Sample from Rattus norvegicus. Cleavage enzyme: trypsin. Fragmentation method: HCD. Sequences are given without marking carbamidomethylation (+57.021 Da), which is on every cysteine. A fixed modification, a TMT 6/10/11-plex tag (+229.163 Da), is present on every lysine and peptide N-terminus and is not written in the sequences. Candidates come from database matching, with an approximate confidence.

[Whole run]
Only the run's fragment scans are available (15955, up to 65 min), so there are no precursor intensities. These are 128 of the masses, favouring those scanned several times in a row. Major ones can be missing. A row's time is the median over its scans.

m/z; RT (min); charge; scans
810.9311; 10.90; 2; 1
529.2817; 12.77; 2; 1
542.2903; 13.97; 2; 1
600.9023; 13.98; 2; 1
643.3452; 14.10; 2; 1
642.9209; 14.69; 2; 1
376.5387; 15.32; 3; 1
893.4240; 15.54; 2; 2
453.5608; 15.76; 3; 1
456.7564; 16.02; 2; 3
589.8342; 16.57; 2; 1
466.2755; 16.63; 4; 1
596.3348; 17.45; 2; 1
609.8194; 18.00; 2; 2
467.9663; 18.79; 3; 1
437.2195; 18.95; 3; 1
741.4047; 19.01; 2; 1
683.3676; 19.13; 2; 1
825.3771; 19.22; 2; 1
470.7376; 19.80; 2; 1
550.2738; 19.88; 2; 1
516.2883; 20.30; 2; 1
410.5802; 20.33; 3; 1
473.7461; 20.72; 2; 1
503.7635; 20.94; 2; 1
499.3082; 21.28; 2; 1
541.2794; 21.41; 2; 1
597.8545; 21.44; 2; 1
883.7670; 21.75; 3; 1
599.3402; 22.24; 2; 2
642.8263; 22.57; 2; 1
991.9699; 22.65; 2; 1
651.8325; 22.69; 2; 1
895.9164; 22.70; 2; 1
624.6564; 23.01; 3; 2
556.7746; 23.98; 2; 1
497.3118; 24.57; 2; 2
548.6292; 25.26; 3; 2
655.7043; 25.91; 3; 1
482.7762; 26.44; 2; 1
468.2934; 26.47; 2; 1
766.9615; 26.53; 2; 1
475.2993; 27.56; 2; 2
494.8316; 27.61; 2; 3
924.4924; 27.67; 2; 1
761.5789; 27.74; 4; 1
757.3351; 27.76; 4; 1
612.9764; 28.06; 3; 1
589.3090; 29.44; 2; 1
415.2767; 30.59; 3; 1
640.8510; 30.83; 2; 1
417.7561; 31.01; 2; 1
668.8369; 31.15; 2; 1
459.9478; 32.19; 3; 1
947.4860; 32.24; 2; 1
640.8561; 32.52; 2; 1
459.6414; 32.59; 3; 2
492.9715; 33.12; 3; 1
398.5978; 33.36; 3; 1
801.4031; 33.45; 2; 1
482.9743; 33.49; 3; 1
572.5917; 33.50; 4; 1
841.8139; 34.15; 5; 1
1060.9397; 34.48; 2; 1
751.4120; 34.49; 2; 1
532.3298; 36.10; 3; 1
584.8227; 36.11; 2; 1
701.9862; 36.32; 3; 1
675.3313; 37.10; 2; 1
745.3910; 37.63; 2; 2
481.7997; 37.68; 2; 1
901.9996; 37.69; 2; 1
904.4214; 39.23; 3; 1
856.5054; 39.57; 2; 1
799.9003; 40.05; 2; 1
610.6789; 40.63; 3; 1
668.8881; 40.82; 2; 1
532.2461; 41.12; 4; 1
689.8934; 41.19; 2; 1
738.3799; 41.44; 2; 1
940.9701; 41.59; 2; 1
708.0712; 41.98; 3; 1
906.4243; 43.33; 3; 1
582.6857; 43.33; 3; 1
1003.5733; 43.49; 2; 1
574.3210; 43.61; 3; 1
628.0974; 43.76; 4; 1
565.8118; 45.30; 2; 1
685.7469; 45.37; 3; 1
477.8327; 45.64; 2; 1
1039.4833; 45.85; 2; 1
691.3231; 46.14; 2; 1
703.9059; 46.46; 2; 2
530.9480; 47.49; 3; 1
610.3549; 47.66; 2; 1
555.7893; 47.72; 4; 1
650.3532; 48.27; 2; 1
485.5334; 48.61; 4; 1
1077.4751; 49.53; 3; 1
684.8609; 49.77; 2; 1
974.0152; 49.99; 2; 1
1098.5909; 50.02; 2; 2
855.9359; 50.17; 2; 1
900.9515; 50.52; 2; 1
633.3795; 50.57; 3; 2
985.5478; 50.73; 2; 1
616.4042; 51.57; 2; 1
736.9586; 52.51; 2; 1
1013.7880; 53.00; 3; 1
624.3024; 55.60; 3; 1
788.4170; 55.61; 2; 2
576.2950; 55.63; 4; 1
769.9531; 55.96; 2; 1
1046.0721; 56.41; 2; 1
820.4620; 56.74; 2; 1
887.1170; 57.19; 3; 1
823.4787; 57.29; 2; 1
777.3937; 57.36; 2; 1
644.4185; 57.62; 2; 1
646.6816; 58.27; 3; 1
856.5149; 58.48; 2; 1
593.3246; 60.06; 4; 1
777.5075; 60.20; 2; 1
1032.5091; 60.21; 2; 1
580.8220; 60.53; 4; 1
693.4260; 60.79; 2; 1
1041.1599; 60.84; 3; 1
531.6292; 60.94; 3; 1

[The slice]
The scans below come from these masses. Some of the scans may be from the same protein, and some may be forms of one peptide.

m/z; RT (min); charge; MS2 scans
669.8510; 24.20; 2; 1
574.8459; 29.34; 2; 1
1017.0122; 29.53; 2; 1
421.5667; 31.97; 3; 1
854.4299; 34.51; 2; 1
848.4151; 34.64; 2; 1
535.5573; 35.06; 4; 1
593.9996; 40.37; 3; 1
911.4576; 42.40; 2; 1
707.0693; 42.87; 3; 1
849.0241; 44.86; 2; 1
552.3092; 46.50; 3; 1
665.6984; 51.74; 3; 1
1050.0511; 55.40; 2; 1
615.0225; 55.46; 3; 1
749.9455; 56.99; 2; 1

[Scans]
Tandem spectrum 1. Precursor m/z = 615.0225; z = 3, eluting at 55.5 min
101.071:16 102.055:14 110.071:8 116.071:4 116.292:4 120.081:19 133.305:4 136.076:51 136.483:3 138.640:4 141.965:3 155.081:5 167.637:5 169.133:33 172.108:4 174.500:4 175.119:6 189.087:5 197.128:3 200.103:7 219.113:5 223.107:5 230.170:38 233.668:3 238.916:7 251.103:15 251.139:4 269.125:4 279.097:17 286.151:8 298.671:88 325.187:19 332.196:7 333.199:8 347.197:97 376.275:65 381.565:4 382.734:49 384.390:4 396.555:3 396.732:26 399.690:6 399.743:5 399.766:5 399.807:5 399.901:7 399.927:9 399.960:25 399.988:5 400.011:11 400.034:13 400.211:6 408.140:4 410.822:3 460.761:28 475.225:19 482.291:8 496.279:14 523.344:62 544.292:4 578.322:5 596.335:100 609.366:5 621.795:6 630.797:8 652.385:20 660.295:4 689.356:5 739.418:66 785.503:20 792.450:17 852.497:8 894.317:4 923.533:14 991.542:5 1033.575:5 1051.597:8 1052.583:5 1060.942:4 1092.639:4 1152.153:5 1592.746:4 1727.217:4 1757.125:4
Likeliest peptide: H[Oxidation]VNPVQALSEFK
Certainty: 0.75
Next best: n/a
Matched peaks: b3 = 596.335, b4++ = 347.197, b3++ = 298.671, y4 = 739.418, y1 = 376.275, y2 = 523.344, tag ion = 230.170, int(PV-CO) = 169.133, b6++ = 460.761, b5++ = 396.732, y3 = 652.385, immonium F = 120.081, int(PVQ) = 325.187, b5 = 792.450, immonium Q = 101.071, y6 = 923.533, b7++ = 496.279, immonium E = 102.055, y7 = 1051.597, immonium H = 110.071, b2 = 482.291, y5 = 852.497, int(QA) = 200.103, b3-H2O = 578.322, b7 = 991.542, int(QA-CO) = 172.108, int(PV) = 197.128

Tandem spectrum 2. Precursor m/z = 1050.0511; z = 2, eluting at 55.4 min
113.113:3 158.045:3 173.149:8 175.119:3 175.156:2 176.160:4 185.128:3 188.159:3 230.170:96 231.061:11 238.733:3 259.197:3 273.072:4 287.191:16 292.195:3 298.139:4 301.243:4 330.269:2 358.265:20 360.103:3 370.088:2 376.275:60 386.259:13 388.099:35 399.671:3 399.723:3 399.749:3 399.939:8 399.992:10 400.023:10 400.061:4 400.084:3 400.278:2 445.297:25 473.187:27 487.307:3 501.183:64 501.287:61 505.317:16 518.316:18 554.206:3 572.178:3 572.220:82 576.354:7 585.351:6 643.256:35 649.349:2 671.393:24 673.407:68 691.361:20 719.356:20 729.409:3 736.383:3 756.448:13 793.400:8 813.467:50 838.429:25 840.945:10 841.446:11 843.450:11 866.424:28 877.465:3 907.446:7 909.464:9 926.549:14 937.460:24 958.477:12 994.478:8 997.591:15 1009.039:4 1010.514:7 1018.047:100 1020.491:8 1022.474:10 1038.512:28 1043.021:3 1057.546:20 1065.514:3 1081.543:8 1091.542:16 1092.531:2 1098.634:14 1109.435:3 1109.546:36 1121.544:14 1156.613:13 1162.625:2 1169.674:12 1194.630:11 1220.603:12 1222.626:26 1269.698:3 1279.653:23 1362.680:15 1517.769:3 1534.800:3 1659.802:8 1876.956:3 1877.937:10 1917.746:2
Likeliest peptide: GVDW[Dioxidation]FATAIGM[Oxidation]PAEK
Certainty: 0.90
Next best: n/a
Matched peaks: p-CH4SO++ = 1018.047, tag ion = 230.170, y4 = 673.407, b3 = 501.287, y1 = 376.275, y6-CH4SO = 813.467, b8 = 1109.546, b5 = 866.424, b7 = 1038.512, b9 = 1222.626, a5 = 838.429, b6 = 937.460, b10 = 1279.653, a2 = 358.265, b4 = 719.356, a4 = 691.361, b8-H2O = 1091.542, y2 = 505.317, b1 = 287.191, b11-CH4SO = 1362.680, y8-CH4SO = 997.591, y9-CH4SO = 1098.634, y7-CH4SO = 926.549, b2 = 386.259, y5-CH4SO = 756.448, y10-CH4SO = 1169.674, a9 = 1194.630, a6 = 909.464, a8 = 1081.543, b7-H2O = 1020.491, a7 = 1010.514, y3 = 576.354, int(PAE) = 298.139, a1 = 259.197, y12-CH4SO = 1534.800, y6 = 877.465, y2-H2O = 487.307, y9 = 1162.625

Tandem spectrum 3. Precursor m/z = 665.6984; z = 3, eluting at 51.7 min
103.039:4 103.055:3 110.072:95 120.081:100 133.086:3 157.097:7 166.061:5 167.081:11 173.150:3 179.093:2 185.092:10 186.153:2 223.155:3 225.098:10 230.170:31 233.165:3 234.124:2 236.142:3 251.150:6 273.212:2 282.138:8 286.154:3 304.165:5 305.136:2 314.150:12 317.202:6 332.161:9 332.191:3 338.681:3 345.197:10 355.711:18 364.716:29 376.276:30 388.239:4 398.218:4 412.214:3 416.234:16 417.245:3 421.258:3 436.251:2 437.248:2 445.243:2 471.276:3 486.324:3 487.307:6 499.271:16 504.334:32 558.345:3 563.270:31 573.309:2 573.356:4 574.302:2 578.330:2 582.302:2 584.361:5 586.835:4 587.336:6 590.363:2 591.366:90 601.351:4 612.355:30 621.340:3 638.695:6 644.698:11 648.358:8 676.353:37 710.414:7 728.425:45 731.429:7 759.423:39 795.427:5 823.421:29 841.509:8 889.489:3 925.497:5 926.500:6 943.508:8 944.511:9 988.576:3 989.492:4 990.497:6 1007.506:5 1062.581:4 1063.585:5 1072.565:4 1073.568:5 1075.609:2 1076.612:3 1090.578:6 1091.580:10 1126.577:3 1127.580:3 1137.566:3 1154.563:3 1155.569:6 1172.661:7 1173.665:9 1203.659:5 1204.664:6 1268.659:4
Likeliest peptide: DAM[Oxidation]LFPSFIHSQK
Certainty: 0.99
Next best: n/a
Matched peaks: immonium F = 120.081, immonium H = 110.072, y3 = 591.366, y4 = 728.425, b5-CH4SO = 759.423, b4 = 676.353, y2 = 504.334, b3 = 563.270, tag ion = 230.170, b4-CH4SO = 612.355, y1 = 376.276, b5 = 823.421, y4++ = 364.716, y4-H2O++ = 355.711, b3-CH4SO = 499.271, b2 = 416.234, int(FPS-H2O) = 314.150, int(PS-H2O) = 167.081, int(HS) = 225.098, int(PS) = 185.092, b1 = 345.197, int(FPS) = 332.161, b7-CH4SO isotope = 944.511, y5 = 841.509, b7-CH4SO = 943.508, a4 = 648.358, y4-H2O = 710.414, int(PS-CO) = 157.097, y8 = 1172.661, y2-NH3 = 487.307, b9-CH4SO isotope = 1204.664, b8-CH4SO = 1090.578, a1 = 317.202, int(IH) = 251.150, b7 = 1007.506, a5 = 795.427, b9-CH4SO = 1203.659, b7-H2O = 989.492, y3-H2O = 573.356, a2 = 388.239, int(FIH) = 398.218, y8++ = 586.835, int(IH-CO) = 223.155, y5++ = 421.258, y2-H2O = 486.324, y6 = 988.576, y7 = 1075.609, int(LFPS) = 445.243, int(PSFIH) = 582.302

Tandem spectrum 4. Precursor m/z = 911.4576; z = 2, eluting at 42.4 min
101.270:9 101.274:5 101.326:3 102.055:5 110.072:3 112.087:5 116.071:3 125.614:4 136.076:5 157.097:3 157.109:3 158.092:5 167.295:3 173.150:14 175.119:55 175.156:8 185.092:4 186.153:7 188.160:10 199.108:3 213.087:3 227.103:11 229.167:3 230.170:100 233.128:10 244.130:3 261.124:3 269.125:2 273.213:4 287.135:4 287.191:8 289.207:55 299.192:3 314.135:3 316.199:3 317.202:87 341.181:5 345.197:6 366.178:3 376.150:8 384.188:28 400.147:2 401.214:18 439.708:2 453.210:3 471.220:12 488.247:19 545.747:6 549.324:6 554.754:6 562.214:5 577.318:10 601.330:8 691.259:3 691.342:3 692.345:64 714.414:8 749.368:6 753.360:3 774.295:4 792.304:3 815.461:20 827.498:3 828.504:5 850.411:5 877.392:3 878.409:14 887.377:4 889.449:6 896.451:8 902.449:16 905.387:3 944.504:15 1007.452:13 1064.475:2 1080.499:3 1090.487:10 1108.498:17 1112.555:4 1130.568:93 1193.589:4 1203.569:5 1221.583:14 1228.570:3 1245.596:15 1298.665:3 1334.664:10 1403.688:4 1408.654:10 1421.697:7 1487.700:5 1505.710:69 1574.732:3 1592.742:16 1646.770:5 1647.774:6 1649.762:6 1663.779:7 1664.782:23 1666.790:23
Likeliest peptide: SPYDGEETLLSPER
Certainty: 0.99
Next best: n/a
Matched peaks: tag ion = 230.170, y10 = 1130.568, b1 = 317.202, y13 = 1505.710, b4 = 692.345, y1 = 175.119, a1 = 289.207, y3-NH3 = 384.188, y7 = 815.461, y4 = 488.247, y3 = 401.214, b8 = 1108.498, p-H2O++ = 902.449, y8 = 944.504, y11 = 1245.596, b9 = 1221.583, b6 = 878.409, b7 = 1007.452, y4-NH3 = 471.220, int(PE) = 227.103, b8-H2O = 1090.487, int(PY-CO) = 233.128, y12 = 1408.654, b3 = 577.318, b10 = 1334.664, y5 = 601.330, y6 = 714.414, int(PYD) = 376.150, b11 = 1421.697, a3 = 549.324, b5 = 749.368, immonium R-NH3 = 112.087, a6 = 850.411, b9-H2O = 1203.569, immonium E = 102.055, y13-H2O = 1487.700, int(PYDGE) = 562.214, y1-NH3 = 158.092, immonium Y = 136.076, y10-H2O = 1112.555, int(SP) = 185.092, b11-H2O = 1403.688, a9 = 1193.589, y2-NH3 = 287.135, int(SPE) = 314.135, int(PYDGEE) = 691.259, int(PE-CO) = 199.108, y11-NH3 = 1228.570, int(SP-CO) = 157.097, a8 = 1080.499, y1-H2O = 157.109, int(PY) = 261.124, y13++ = 753.360

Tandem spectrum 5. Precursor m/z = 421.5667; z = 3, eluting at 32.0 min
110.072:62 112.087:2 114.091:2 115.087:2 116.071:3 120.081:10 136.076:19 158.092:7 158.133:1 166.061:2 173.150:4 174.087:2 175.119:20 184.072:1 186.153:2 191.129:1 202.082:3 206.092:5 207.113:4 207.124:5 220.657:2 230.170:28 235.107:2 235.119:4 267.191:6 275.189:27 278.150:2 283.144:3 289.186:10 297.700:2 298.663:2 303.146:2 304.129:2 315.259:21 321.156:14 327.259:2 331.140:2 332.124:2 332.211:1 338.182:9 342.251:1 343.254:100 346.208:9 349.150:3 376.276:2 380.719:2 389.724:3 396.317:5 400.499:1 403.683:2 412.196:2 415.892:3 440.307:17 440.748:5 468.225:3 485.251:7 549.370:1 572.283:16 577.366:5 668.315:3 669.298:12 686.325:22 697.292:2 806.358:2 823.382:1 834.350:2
Likeliest peptide: IPHNSFYR
Certainty: 0.99
Next best: n/a
Matched peaks: b1 = 343.254, immonium H = 110.072, tag ion = 230.170, y5 = 686.325, a1 = 315.259, y1 = 175.119, immonium Y = 136.076, b2 = 440.307, y4 = 572.283, y2-NH3 = 321.156, y5-NH3 = 669.298, b3++ = 289.186, immonium F = 120.081, y2 = 338.182, b4++ = 346.208, y1-NH3 = 158.092, y3 = 485.251, int(PH-CO) = 207.124, b3 = 577.366, int(PH) = 235.119, int(SF-CO) = 207.113, b5++ = 389.724, int(NSF) = 349.150, y3-NH3 = 468.225, int(NS) = 202.082, p-NH3+++ = 415.892, y5-H2O = 668.315, y6-NH3 = 806.358, int(NSF-H2O) = 331.140, y6++ = 412.196, y6-NH3++ = 403.683, immonium R-NH3 = 112.087, int(SF) = 235.107, b5-H2O++ = 380.719, int(NS-CO) = 174.087, y6 = 823.382, int(NS-H2O) = 184.072, a3 = 549.370

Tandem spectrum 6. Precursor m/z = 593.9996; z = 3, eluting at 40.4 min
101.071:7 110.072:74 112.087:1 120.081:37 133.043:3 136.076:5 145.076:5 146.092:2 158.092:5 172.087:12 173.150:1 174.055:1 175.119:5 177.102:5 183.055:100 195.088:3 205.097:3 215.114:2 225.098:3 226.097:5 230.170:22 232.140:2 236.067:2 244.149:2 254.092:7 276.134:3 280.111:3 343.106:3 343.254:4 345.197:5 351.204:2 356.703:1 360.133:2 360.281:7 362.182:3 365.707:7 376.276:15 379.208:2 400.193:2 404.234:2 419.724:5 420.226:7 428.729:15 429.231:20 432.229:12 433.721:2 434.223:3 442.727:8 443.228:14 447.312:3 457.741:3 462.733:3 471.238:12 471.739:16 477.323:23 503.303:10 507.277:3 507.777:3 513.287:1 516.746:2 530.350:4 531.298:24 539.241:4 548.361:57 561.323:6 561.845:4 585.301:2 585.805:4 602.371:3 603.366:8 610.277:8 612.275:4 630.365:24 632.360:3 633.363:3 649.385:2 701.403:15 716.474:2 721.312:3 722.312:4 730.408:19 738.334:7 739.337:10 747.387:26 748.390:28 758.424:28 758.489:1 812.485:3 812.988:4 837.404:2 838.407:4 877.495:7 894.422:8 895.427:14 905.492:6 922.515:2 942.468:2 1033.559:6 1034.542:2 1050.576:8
Likeliest peptide: none found

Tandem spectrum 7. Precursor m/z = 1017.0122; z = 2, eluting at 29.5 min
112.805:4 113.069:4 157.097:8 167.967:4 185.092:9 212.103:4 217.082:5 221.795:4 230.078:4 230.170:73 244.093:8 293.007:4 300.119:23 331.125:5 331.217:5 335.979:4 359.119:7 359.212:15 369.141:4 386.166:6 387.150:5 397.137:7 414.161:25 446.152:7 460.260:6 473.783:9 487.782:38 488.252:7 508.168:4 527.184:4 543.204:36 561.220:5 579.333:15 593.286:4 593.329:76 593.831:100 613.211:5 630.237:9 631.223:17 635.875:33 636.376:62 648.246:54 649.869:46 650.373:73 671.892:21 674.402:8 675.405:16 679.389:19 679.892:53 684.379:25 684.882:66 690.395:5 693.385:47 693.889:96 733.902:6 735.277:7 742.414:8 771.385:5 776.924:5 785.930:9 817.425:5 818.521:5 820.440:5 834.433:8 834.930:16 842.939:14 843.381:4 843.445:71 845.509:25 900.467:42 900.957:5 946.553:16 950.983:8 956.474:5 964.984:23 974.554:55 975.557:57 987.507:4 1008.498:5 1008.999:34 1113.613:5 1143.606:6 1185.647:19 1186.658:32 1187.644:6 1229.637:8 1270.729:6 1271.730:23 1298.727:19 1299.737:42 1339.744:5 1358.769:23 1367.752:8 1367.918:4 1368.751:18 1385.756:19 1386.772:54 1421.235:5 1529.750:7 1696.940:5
Likeliest peptide: EEKEPNLSPSDNES
Certainty: 0.90
Next best: n/a
Matched peaks: tag ion = 230.170, b4 isotope = 975.557, b4 = 974.554, y6 = 648.246, b8++ = 693.385, b7++ = 649.869, int(PSDNE) = 543.204, b8-H2O++ = 684.379, int(PSDN) = 414.161, b3 = 845.509, int(PSD) = 300.119, b8 = 1385.756, b7 = 1298.727, b6 = 1185.647, y6-NH3 = 631.223, a4 = 946.553, b1 = 359.212, b11++ = 842.939, y6-H2O = 630.237, b8-H2O = 1367.752, b11-NH3++ = 834.433, int(DNE) = 359.119, y7 = 735.277, b2 = 488.252, y4-H2O = 446.152, a2 = 460.260, a7 = 1270.729, y2-H2O = 217.082, p-NH3++ = 1008.498, int(SPSD) = 387.150, a1 = 331.217, y3-H2O = 331.125

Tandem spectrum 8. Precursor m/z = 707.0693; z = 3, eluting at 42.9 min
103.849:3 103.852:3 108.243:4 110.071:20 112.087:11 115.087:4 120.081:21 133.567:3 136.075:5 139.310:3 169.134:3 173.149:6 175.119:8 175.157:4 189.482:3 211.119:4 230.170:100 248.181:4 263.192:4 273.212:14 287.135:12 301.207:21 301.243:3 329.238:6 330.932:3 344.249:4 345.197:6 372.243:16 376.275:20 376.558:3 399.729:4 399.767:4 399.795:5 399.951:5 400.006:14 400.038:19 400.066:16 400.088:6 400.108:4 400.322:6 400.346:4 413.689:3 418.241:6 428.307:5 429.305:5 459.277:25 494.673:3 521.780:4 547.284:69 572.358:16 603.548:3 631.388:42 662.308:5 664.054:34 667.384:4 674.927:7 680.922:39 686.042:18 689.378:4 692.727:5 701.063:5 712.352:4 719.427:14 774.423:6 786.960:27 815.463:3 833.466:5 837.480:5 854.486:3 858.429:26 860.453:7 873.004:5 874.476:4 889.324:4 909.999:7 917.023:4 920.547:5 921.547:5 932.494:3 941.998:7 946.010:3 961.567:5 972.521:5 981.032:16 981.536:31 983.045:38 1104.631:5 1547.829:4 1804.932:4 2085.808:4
Likeliest peptide: AASIFGGAKPVDTAARE
Certainty: 0.99
Next best: n/a
Matched peaks: tag ion = 230.170, y5 = 547.284, b9++ = 631.388, b12++ = 786.960, y8 = 858.429, b3 = 459.277, immonium F = 120.081, b1 = 301.207, b2 = 372.243, b4 = 572.358, a1 = 273.212, b5 = 719.427, y2-NH3 = 287.135, immonium R-NH3 = 112.087, y16++ = 909.999, y13++ = 774.423, p-H2O+++ = 701.063, b14++ = 873.004, b7 = 833.466, b13++ = 837.480, y6 = 662.308, a2 = 344.249, y15++ = 874.476, y13 = 1547.829, b7-H2O = 815.463

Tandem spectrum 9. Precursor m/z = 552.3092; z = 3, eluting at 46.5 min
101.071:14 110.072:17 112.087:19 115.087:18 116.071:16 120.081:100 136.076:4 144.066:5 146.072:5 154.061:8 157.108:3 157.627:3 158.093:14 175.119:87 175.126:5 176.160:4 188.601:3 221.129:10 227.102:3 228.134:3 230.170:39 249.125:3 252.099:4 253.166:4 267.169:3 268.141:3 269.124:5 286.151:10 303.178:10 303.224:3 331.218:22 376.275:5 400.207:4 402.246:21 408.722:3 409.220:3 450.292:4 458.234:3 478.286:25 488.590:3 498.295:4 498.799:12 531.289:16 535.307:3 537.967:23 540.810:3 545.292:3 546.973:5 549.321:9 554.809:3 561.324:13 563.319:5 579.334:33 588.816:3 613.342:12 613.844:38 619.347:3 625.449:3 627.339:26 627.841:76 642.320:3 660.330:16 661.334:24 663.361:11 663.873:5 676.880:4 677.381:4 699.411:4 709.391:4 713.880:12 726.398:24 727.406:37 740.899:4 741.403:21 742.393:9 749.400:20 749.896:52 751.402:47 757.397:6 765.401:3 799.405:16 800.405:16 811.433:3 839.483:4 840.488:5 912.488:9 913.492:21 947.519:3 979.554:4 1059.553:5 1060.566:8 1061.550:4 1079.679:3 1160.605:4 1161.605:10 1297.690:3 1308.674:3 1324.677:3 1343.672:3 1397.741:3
Likeliest peptide: TFTFLREEVQR
Certainty: 0.99
Next best: n/a
Matched peaks: immonium F = 120.081, y1 = 175.119, tag ion = 230.170, b3 = 579.334, b8++ = 627.339, b2 = 478.286, b4 = 726.398, b1 = 331.218, y3 = 402.246, immonium R-NH3 = 112.087, y5 = 660.330, y4 = 531.289, y6-NH3 isotope = 800.405, y6-NH3 = 799.405, y1-NH3 = 158.093, immonium Q = 101.071, b3-H2O = 561.324, y2-NH3 = 286.151, y2 = 303.178, y7-NH3 = 912.488, y8-NH3 = 1059.553, b9++ isotope = 677.381, b10++ = 740.899, a2 = 450.292, y6-NH3++ = 400.207, b6++ = 498.295, y9-NH3 = 1160.605, b5 = 839.483, b9++ = 676.880, a1 = 303.224, y1-H2O = 157.108, y6++ = 408.722, y5-H2O = 642.320

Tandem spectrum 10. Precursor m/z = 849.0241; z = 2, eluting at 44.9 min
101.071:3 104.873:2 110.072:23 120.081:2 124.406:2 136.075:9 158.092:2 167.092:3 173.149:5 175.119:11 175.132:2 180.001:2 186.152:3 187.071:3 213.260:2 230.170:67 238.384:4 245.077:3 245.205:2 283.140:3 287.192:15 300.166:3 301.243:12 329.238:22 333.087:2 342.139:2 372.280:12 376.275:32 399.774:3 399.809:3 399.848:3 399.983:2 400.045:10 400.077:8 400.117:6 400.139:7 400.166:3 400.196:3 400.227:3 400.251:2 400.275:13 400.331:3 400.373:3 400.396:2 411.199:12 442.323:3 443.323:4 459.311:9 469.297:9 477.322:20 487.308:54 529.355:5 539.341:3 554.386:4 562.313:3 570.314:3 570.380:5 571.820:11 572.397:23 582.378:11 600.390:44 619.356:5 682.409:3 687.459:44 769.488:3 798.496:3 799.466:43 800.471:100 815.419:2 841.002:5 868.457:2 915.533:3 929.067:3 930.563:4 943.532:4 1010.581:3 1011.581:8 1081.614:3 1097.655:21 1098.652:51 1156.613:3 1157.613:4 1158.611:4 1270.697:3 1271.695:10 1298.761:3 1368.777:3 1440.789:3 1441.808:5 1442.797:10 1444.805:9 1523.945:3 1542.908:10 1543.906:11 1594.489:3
Likeliest peptide: GISIPANQPITK
Certainty: 0.99
Next best: n/a
Matched peaks: tag ion = 230.170, b3 = 487.308, b4 = 600.390, y4 = 687.459, y1 = 376.275, y3-H2O = 572.397, y8 = 1097.655, y2 = 477.322, b1 = 287.192, b2 = 400.275, int(PANQ) = 411.199, a2 = 372.280, b4-H2O = 582.378, b3-H2O = 469.297, a3 = 459.311, int(PAN) = 283.140, b8 = 1010.581, y5-NH3 = 798.496, immonium Q = 101.071

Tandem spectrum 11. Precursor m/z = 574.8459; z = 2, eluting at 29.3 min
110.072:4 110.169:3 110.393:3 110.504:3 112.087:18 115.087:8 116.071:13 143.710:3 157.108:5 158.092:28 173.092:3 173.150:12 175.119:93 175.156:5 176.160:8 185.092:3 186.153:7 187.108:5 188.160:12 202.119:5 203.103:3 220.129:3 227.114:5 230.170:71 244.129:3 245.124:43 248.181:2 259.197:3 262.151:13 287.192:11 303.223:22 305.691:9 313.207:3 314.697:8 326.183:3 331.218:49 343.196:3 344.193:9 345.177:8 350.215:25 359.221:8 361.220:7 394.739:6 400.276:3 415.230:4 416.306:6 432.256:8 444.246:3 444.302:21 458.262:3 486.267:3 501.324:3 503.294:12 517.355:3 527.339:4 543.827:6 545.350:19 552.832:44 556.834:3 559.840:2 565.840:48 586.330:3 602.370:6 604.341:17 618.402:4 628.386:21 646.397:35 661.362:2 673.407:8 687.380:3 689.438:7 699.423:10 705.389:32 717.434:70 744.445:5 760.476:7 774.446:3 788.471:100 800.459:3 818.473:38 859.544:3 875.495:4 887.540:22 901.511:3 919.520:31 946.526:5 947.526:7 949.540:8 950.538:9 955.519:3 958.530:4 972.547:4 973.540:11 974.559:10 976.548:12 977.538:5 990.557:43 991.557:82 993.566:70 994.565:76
Likeliest peptide: TLTTAAVSR
Certainty: 0.99
Next best: n/a
Matched peaks: b6 = 788.471, y1 = 175.119, tag ion = 230.170, b5 = 717.434, b1 = 331.218, p-H2O++ = 565.840, y2-NH3 = 245.124, y8 = 818.473, b4 = 646.397, y7 = 705.389, y1-NH3 = 158.092, a1 = 303.223, b7 = 887.540, b2 = 444.302, b4-H2O = 628.386, b3 = 545.350, immonium R-NH3 = 112.087, y6 = 604.341, y2 = 262.151, y5 = 503.294, b5-H2O = 699.423, y3-NH3 = 344.193, int(TTAA) = 345.177, y4 = 432.256, a6 = 760.476, a5 = 689.438, y3 = 361.220, a2 = 416.306, y1-H2O = 157.108, int(VS) = 187.108, y4-NH3 = 415.230, b3-H2O = 527.339, a4 = 618.402, a3 = 517.355, int(TAA) = 244.129, a7 = 859.544, y8-H2O = 800.459, int(TAAV) = 343.196, int(TA) = 173.092, int(TT-H2O) = 185.092, y5-NH3 = 486.267, y7-H2O = 687.380, y6-H2O = 586.330, int(TT) = 203.103

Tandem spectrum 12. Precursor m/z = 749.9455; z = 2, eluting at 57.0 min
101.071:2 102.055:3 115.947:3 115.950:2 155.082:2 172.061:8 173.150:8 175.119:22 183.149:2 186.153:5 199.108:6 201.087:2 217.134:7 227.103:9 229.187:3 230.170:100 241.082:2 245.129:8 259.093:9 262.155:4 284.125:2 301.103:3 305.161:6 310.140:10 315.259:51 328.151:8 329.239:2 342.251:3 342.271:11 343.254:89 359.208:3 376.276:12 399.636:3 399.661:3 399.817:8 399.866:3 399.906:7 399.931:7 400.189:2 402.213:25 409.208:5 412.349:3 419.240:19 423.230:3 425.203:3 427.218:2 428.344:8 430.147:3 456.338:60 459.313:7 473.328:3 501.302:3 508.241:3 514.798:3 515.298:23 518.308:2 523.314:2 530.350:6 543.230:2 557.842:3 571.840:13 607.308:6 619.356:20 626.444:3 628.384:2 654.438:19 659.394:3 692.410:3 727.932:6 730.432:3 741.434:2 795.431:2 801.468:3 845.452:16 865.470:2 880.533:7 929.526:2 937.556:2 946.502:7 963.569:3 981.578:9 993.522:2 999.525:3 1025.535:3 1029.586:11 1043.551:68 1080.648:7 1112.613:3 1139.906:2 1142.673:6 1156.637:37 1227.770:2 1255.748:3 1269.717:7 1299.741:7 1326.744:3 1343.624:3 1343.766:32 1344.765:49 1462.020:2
Likeliest peptide: ILPTPETVPFR
Certainty: 0.99
Next best: n/a
Matched peaks: tag ion = 230.170, b1 = 343.254, y9 = 1043.551, b2 = 456.338, a1 = 315.259, y10 = 1156.637, y3-NH3 = 402.213, y1 = 175.119, y5 = 619.356, b4 = 654.438, y3 = 419.240, y7 = 845.452, int(TPE-H2O) = 310.140, b7 = 981.578, int(PE) = 227.103, int(TPE) = 328.151, int(PF) = 245.129, a2 = 428.344, b8 = 1080.648, int(PF-CO) = 217.134, b6 = 880.533, y8 = 946.502, y2-NH3 = 305.161, int(PT) = 199.108, y9-H2O = 1025.535, immonium E = 102.055, int(PTPE) = 425.203, b7-H2O = 963.569, a4 = 626.444, y7++ = 423.230, int(PETV) = 427.218, p-NH3++ = 741.434, y4 = 518.308

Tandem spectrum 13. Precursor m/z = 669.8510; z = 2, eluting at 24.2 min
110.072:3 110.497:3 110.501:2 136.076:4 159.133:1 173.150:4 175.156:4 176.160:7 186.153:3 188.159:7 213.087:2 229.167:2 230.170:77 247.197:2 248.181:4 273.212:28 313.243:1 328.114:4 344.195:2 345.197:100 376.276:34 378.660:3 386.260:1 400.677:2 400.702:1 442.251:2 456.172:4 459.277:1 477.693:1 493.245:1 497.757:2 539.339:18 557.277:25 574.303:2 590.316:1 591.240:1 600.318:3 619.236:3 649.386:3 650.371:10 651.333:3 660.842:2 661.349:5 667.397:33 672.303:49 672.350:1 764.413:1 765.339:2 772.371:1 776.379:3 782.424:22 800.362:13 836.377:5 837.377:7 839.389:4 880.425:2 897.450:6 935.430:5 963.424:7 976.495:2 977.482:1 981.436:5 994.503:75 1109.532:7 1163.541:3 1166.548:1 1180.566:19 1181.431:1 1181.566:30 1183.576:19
Likeliest peptide: DPDDQYK
Certainty: 0.99
Next best: n/a
Matched peaks: b1 = 345.197, tag ion = 230.170, y6 = 994.503, b4 = 672.303, y1 = 376.276, y3 = 667.397, b3 = 557.277, y4 = 782.424, y2 = 539.339, b5 = 800.362, y3-NH3 = 650.371, b6 = 963.424, y5 = 897.450, a6 = 935.430, int(PDDQ) = 456.172, int(PDD) = 328.114, immonium Y = 136.076, y3-H2O = 649.386, int(PDDQY) = 619.236, y5-NH3 = 880.425, int(PD) = 213.087, y6-H2O = 976.495, b2 = 442.251, p-H2O++ = 660.842, y6++ = 497.757, y6-NH3 = 977.482, a5 = 772.371, y4-H2O = 764.413

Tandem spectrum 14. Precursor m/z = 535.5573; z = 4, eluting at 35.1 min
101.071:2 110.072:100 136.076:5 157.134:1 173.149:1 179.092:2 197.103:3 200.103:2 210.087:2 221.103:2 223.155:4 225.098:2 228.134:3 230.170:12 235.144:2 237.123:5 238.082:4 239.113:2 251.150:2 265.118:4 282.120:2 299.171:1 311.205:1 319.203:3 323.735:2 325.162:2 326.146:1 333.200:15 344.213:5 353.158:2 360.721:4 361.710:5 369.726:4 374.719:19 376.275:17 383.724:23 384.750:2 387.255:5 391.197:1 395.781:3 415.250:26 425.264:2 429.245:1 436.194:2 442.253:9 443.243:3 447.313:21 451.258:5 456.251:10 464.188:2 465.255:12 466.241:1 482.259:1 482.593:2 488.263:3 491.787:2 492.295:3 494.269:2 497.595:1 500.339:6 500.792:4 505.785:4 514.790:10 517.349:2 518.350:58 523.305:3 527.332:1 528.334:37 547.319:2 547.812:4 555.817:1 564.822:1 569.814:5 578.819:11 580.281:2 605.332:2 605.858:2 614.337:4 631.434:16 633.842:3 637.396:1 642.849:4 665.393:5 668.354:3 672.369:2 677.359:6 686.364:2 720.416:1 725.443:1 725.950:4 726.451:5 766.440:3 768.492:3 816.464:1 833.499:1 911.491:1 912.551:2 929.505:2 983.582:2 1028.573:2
Likeliest peptide: NAIHTYVQAGSHIAAK
Certainty: 0.99
Next best: n/a
Matched peaks: immonium H = 110.072, y3 = 518.350, b3 = 528.334, b2 = 415.250, b5++ = 383.724, y2 = 447.313, b5-H2O++ = 374.719, y1 = 376.275, y4 = 631.434, b4++ = 333.200, b6++ = 465.255, tag ion = 230.170, b8++ = 578.819, b6-H2O++ = 456.251, b7++ = 514.790, a3 = 500.339, b11-H2O++ = 677.359, b1 = 344.213, b8-H2O++ = 569.814, int(TY-CO) = 237.123, immonium Y = 136.076, a2 = 387.255, b4 = 665.393, b10++ = 642.849, b9++ = 614.337, y9-NH3++ = 547.812, b7-H2O++ = 505.785, int(TY) = 265.118, int(IH-CO) = 223.155, int(SH-CO) = 197.103, b5 = 766.440, b10-H2O++ = 633.842, y8++ = 492.295, int(VQ) = 228.134, y5 = 768.492, y5++ = 384.750, b6 = 929.505, b9-H2O++ = 605.332, int(IH) = 251.150, b7 = 1028.573, y9-H2O++ = 547.319, y8 = 983.582, int(AGSH) = 353.158, b11++ = 686.364, immonium Q = 101.071, y7 = 912.551, y10++ = 605.858, int(GSH) = 282.120, int(HT) = 239.113, int(HT-H2O) = 221.103, int(QA) = 200.103, int(SH) = 225.098, a4 = 637.396, int(VQA) = 299.171, b6-H2O = 911.491, int(YVQ) = 391.197

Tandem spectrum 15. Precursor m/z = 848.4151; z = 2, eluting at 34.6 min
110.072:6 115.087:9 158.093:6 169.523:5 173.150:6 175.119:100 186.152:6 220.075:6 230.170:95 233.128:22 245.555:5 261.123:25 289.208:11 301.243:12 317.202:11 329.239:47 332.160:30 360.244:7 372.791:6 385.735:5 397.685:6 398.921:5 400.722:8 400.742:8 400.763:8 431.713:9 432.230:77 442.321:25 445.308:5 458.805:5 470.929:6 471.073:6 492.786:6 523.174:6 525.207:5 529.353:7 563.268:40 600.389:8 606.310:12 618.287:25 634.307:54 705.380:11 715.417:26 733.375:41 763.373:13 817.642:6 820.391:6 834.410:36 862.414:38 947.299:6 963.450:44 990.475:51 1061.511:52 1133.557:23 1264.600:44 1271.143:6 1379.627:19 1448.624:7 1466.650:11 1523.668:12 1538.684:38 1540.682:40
Likeliest peptide: SDMAVEAGAPYAER
Certainty: 0.99
Next best: n/a
Matched peaks: y1 = 175.119, tag ion = 230.170, b2 = 432.230, b4 = 634.307, b9 = 1061.511, b8 = 990.475, y12 = 1264.600, y9 = 963.450, b5 = 733.375, b3 = 563.268, b6 = 862.414, y8 = 834.410, int(APY) = 332.160, int(PY) = 261.123, y5-NH3 = 618.287, y11 = 1133.557, int(PY-CO) = 233.128, y13 = 1379.627, y7 = 763.373, a4 = 606.310, a5 = 705.380, b1 = 317.202, a1 = 289.208, y1-NH3 = 158.093

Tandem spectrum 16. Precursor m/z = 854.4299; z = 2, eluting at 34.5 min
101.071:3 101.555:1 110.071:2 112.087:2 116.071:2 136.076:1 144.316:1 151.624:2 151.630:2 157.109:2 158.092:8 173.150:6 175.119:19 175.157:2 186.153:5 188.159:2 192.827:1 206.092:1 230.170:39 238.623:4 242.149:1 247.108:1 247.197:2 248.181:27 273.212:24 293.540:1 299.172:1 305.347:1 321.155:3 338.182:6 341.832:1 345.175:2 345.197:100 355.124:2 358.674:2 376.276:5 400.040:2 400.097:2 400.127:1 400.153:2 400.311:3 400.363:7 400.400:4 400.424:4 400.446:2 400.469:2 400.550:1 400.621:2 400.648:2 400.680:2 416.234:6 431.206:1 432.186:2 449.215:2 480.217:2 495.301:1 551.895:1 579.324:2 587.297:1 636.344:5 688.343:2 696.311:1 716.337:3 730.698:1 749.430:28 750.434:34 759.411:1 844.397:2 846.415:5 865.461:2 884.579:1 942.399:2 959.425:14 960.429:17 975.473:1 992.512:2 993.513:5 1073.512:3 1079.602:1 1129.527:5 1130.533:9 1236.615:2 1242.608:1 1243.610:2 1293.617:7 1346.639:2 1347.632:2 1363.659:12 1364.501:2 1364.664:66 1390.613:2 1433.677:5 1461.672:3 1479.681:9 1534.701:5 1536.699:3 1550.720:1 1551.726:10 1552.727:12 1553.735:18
Likeliest peptide: N[Deamidated]AGNEQDLGIQYR
Certainty: 0.99
Next best: n/a
Matched peaks: b1 = 345.197, tag ion = 230.170, y6 = 749.430, y1 = 175.119, b7 isotope = 960.429, b7 = 959.425, y12 = 1363.659, y1-NH3 = 158.092, b2 = 416.234, y2 = 338.182, y5 = 636.344, b9 = 1129.527, b5 = 716.337, immonium Q = 101.071, y2-NH3 = 321.155, y12-NH3 isotope = 1347.632, b6 = 844.397, y12-NH3 = 1346.639, y1-H2O = 157.109, b10 isotope = 1243.610, immonium R-NH3 = 112.087, y8 = 992.512, a5 = 688.343, b7-NH3 = 942.399, y3-NH3 = 449.215, y4 = 579.324, int(GIQ) = 299.172, b10 = 1242.608, b4 = 587.297, immonium Y = 136.076

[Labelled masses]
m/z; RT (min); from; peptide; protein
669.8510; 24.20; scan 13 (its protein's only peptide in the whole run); DPDDQYK; Lsm7 (rests on one peptide)
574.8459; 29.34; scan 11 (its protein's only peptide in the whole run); TLTTAAVSR; Plin3 (rests on one peptide)
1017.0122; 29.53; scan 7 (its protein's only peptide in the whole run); EEKEPNLSPSDNES; Tmem154 (rests on one peptide)
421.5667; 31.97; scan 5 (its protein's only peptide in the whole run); IPHNSFYR; Abhd6 (rests on one peptide)
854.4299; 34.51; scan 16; N[Deamidated]AGNEQDLGIQYR; Ctnna1
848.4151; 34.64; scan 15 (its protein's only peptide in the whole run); SDMAVEAGAPYAER; Igsf8 (rests on one peptide)
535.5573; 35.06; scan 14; NAIHTYVQAGSHIAAK; Cat
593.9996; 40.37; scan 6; no label; -
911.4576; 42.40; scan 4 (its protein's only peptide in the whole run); SPYDGEETLLSPER; Qtrt1 (rests on one peptide)
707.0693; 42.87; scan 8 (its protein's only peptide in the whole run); AASIFGGAKPVDTAARE; Eif4b (rests on one peptide)
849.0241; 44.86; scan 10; GISIPANQPITK; Atm
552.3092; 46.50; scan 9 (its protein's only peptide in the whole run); TFTFLREEVQR; Tcirg1 (rests on one peptide)
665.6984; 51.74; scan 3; DAM[Oxidation]LFPSFIHSQK; Cat
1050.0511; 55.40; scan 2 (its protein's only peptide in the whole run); GVDW[Dioxidation]FATAIGM[Oxidation]PAEK; Mfsd10 (rests on one peptide)
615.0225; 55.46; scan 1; H[Oxidation]VNPVQALSEFK (uncertain); Ctnna1, if the peptide is right
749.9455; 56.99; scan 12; ILPTPETVPFR; Atm

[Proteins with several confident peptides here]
- Scans 3 and 14: 2 peptides of Catalase (Cat, P04762). These scans cover residues 157-169 and 507-522 of its 527 residues.
- Scans 10 and 12: 2 peptides of Serine-protein kinase ATM (Atm, A0ABK0LQX5). These scans cover residues 2684-2695 and 2939-2949 of its 3096 residues.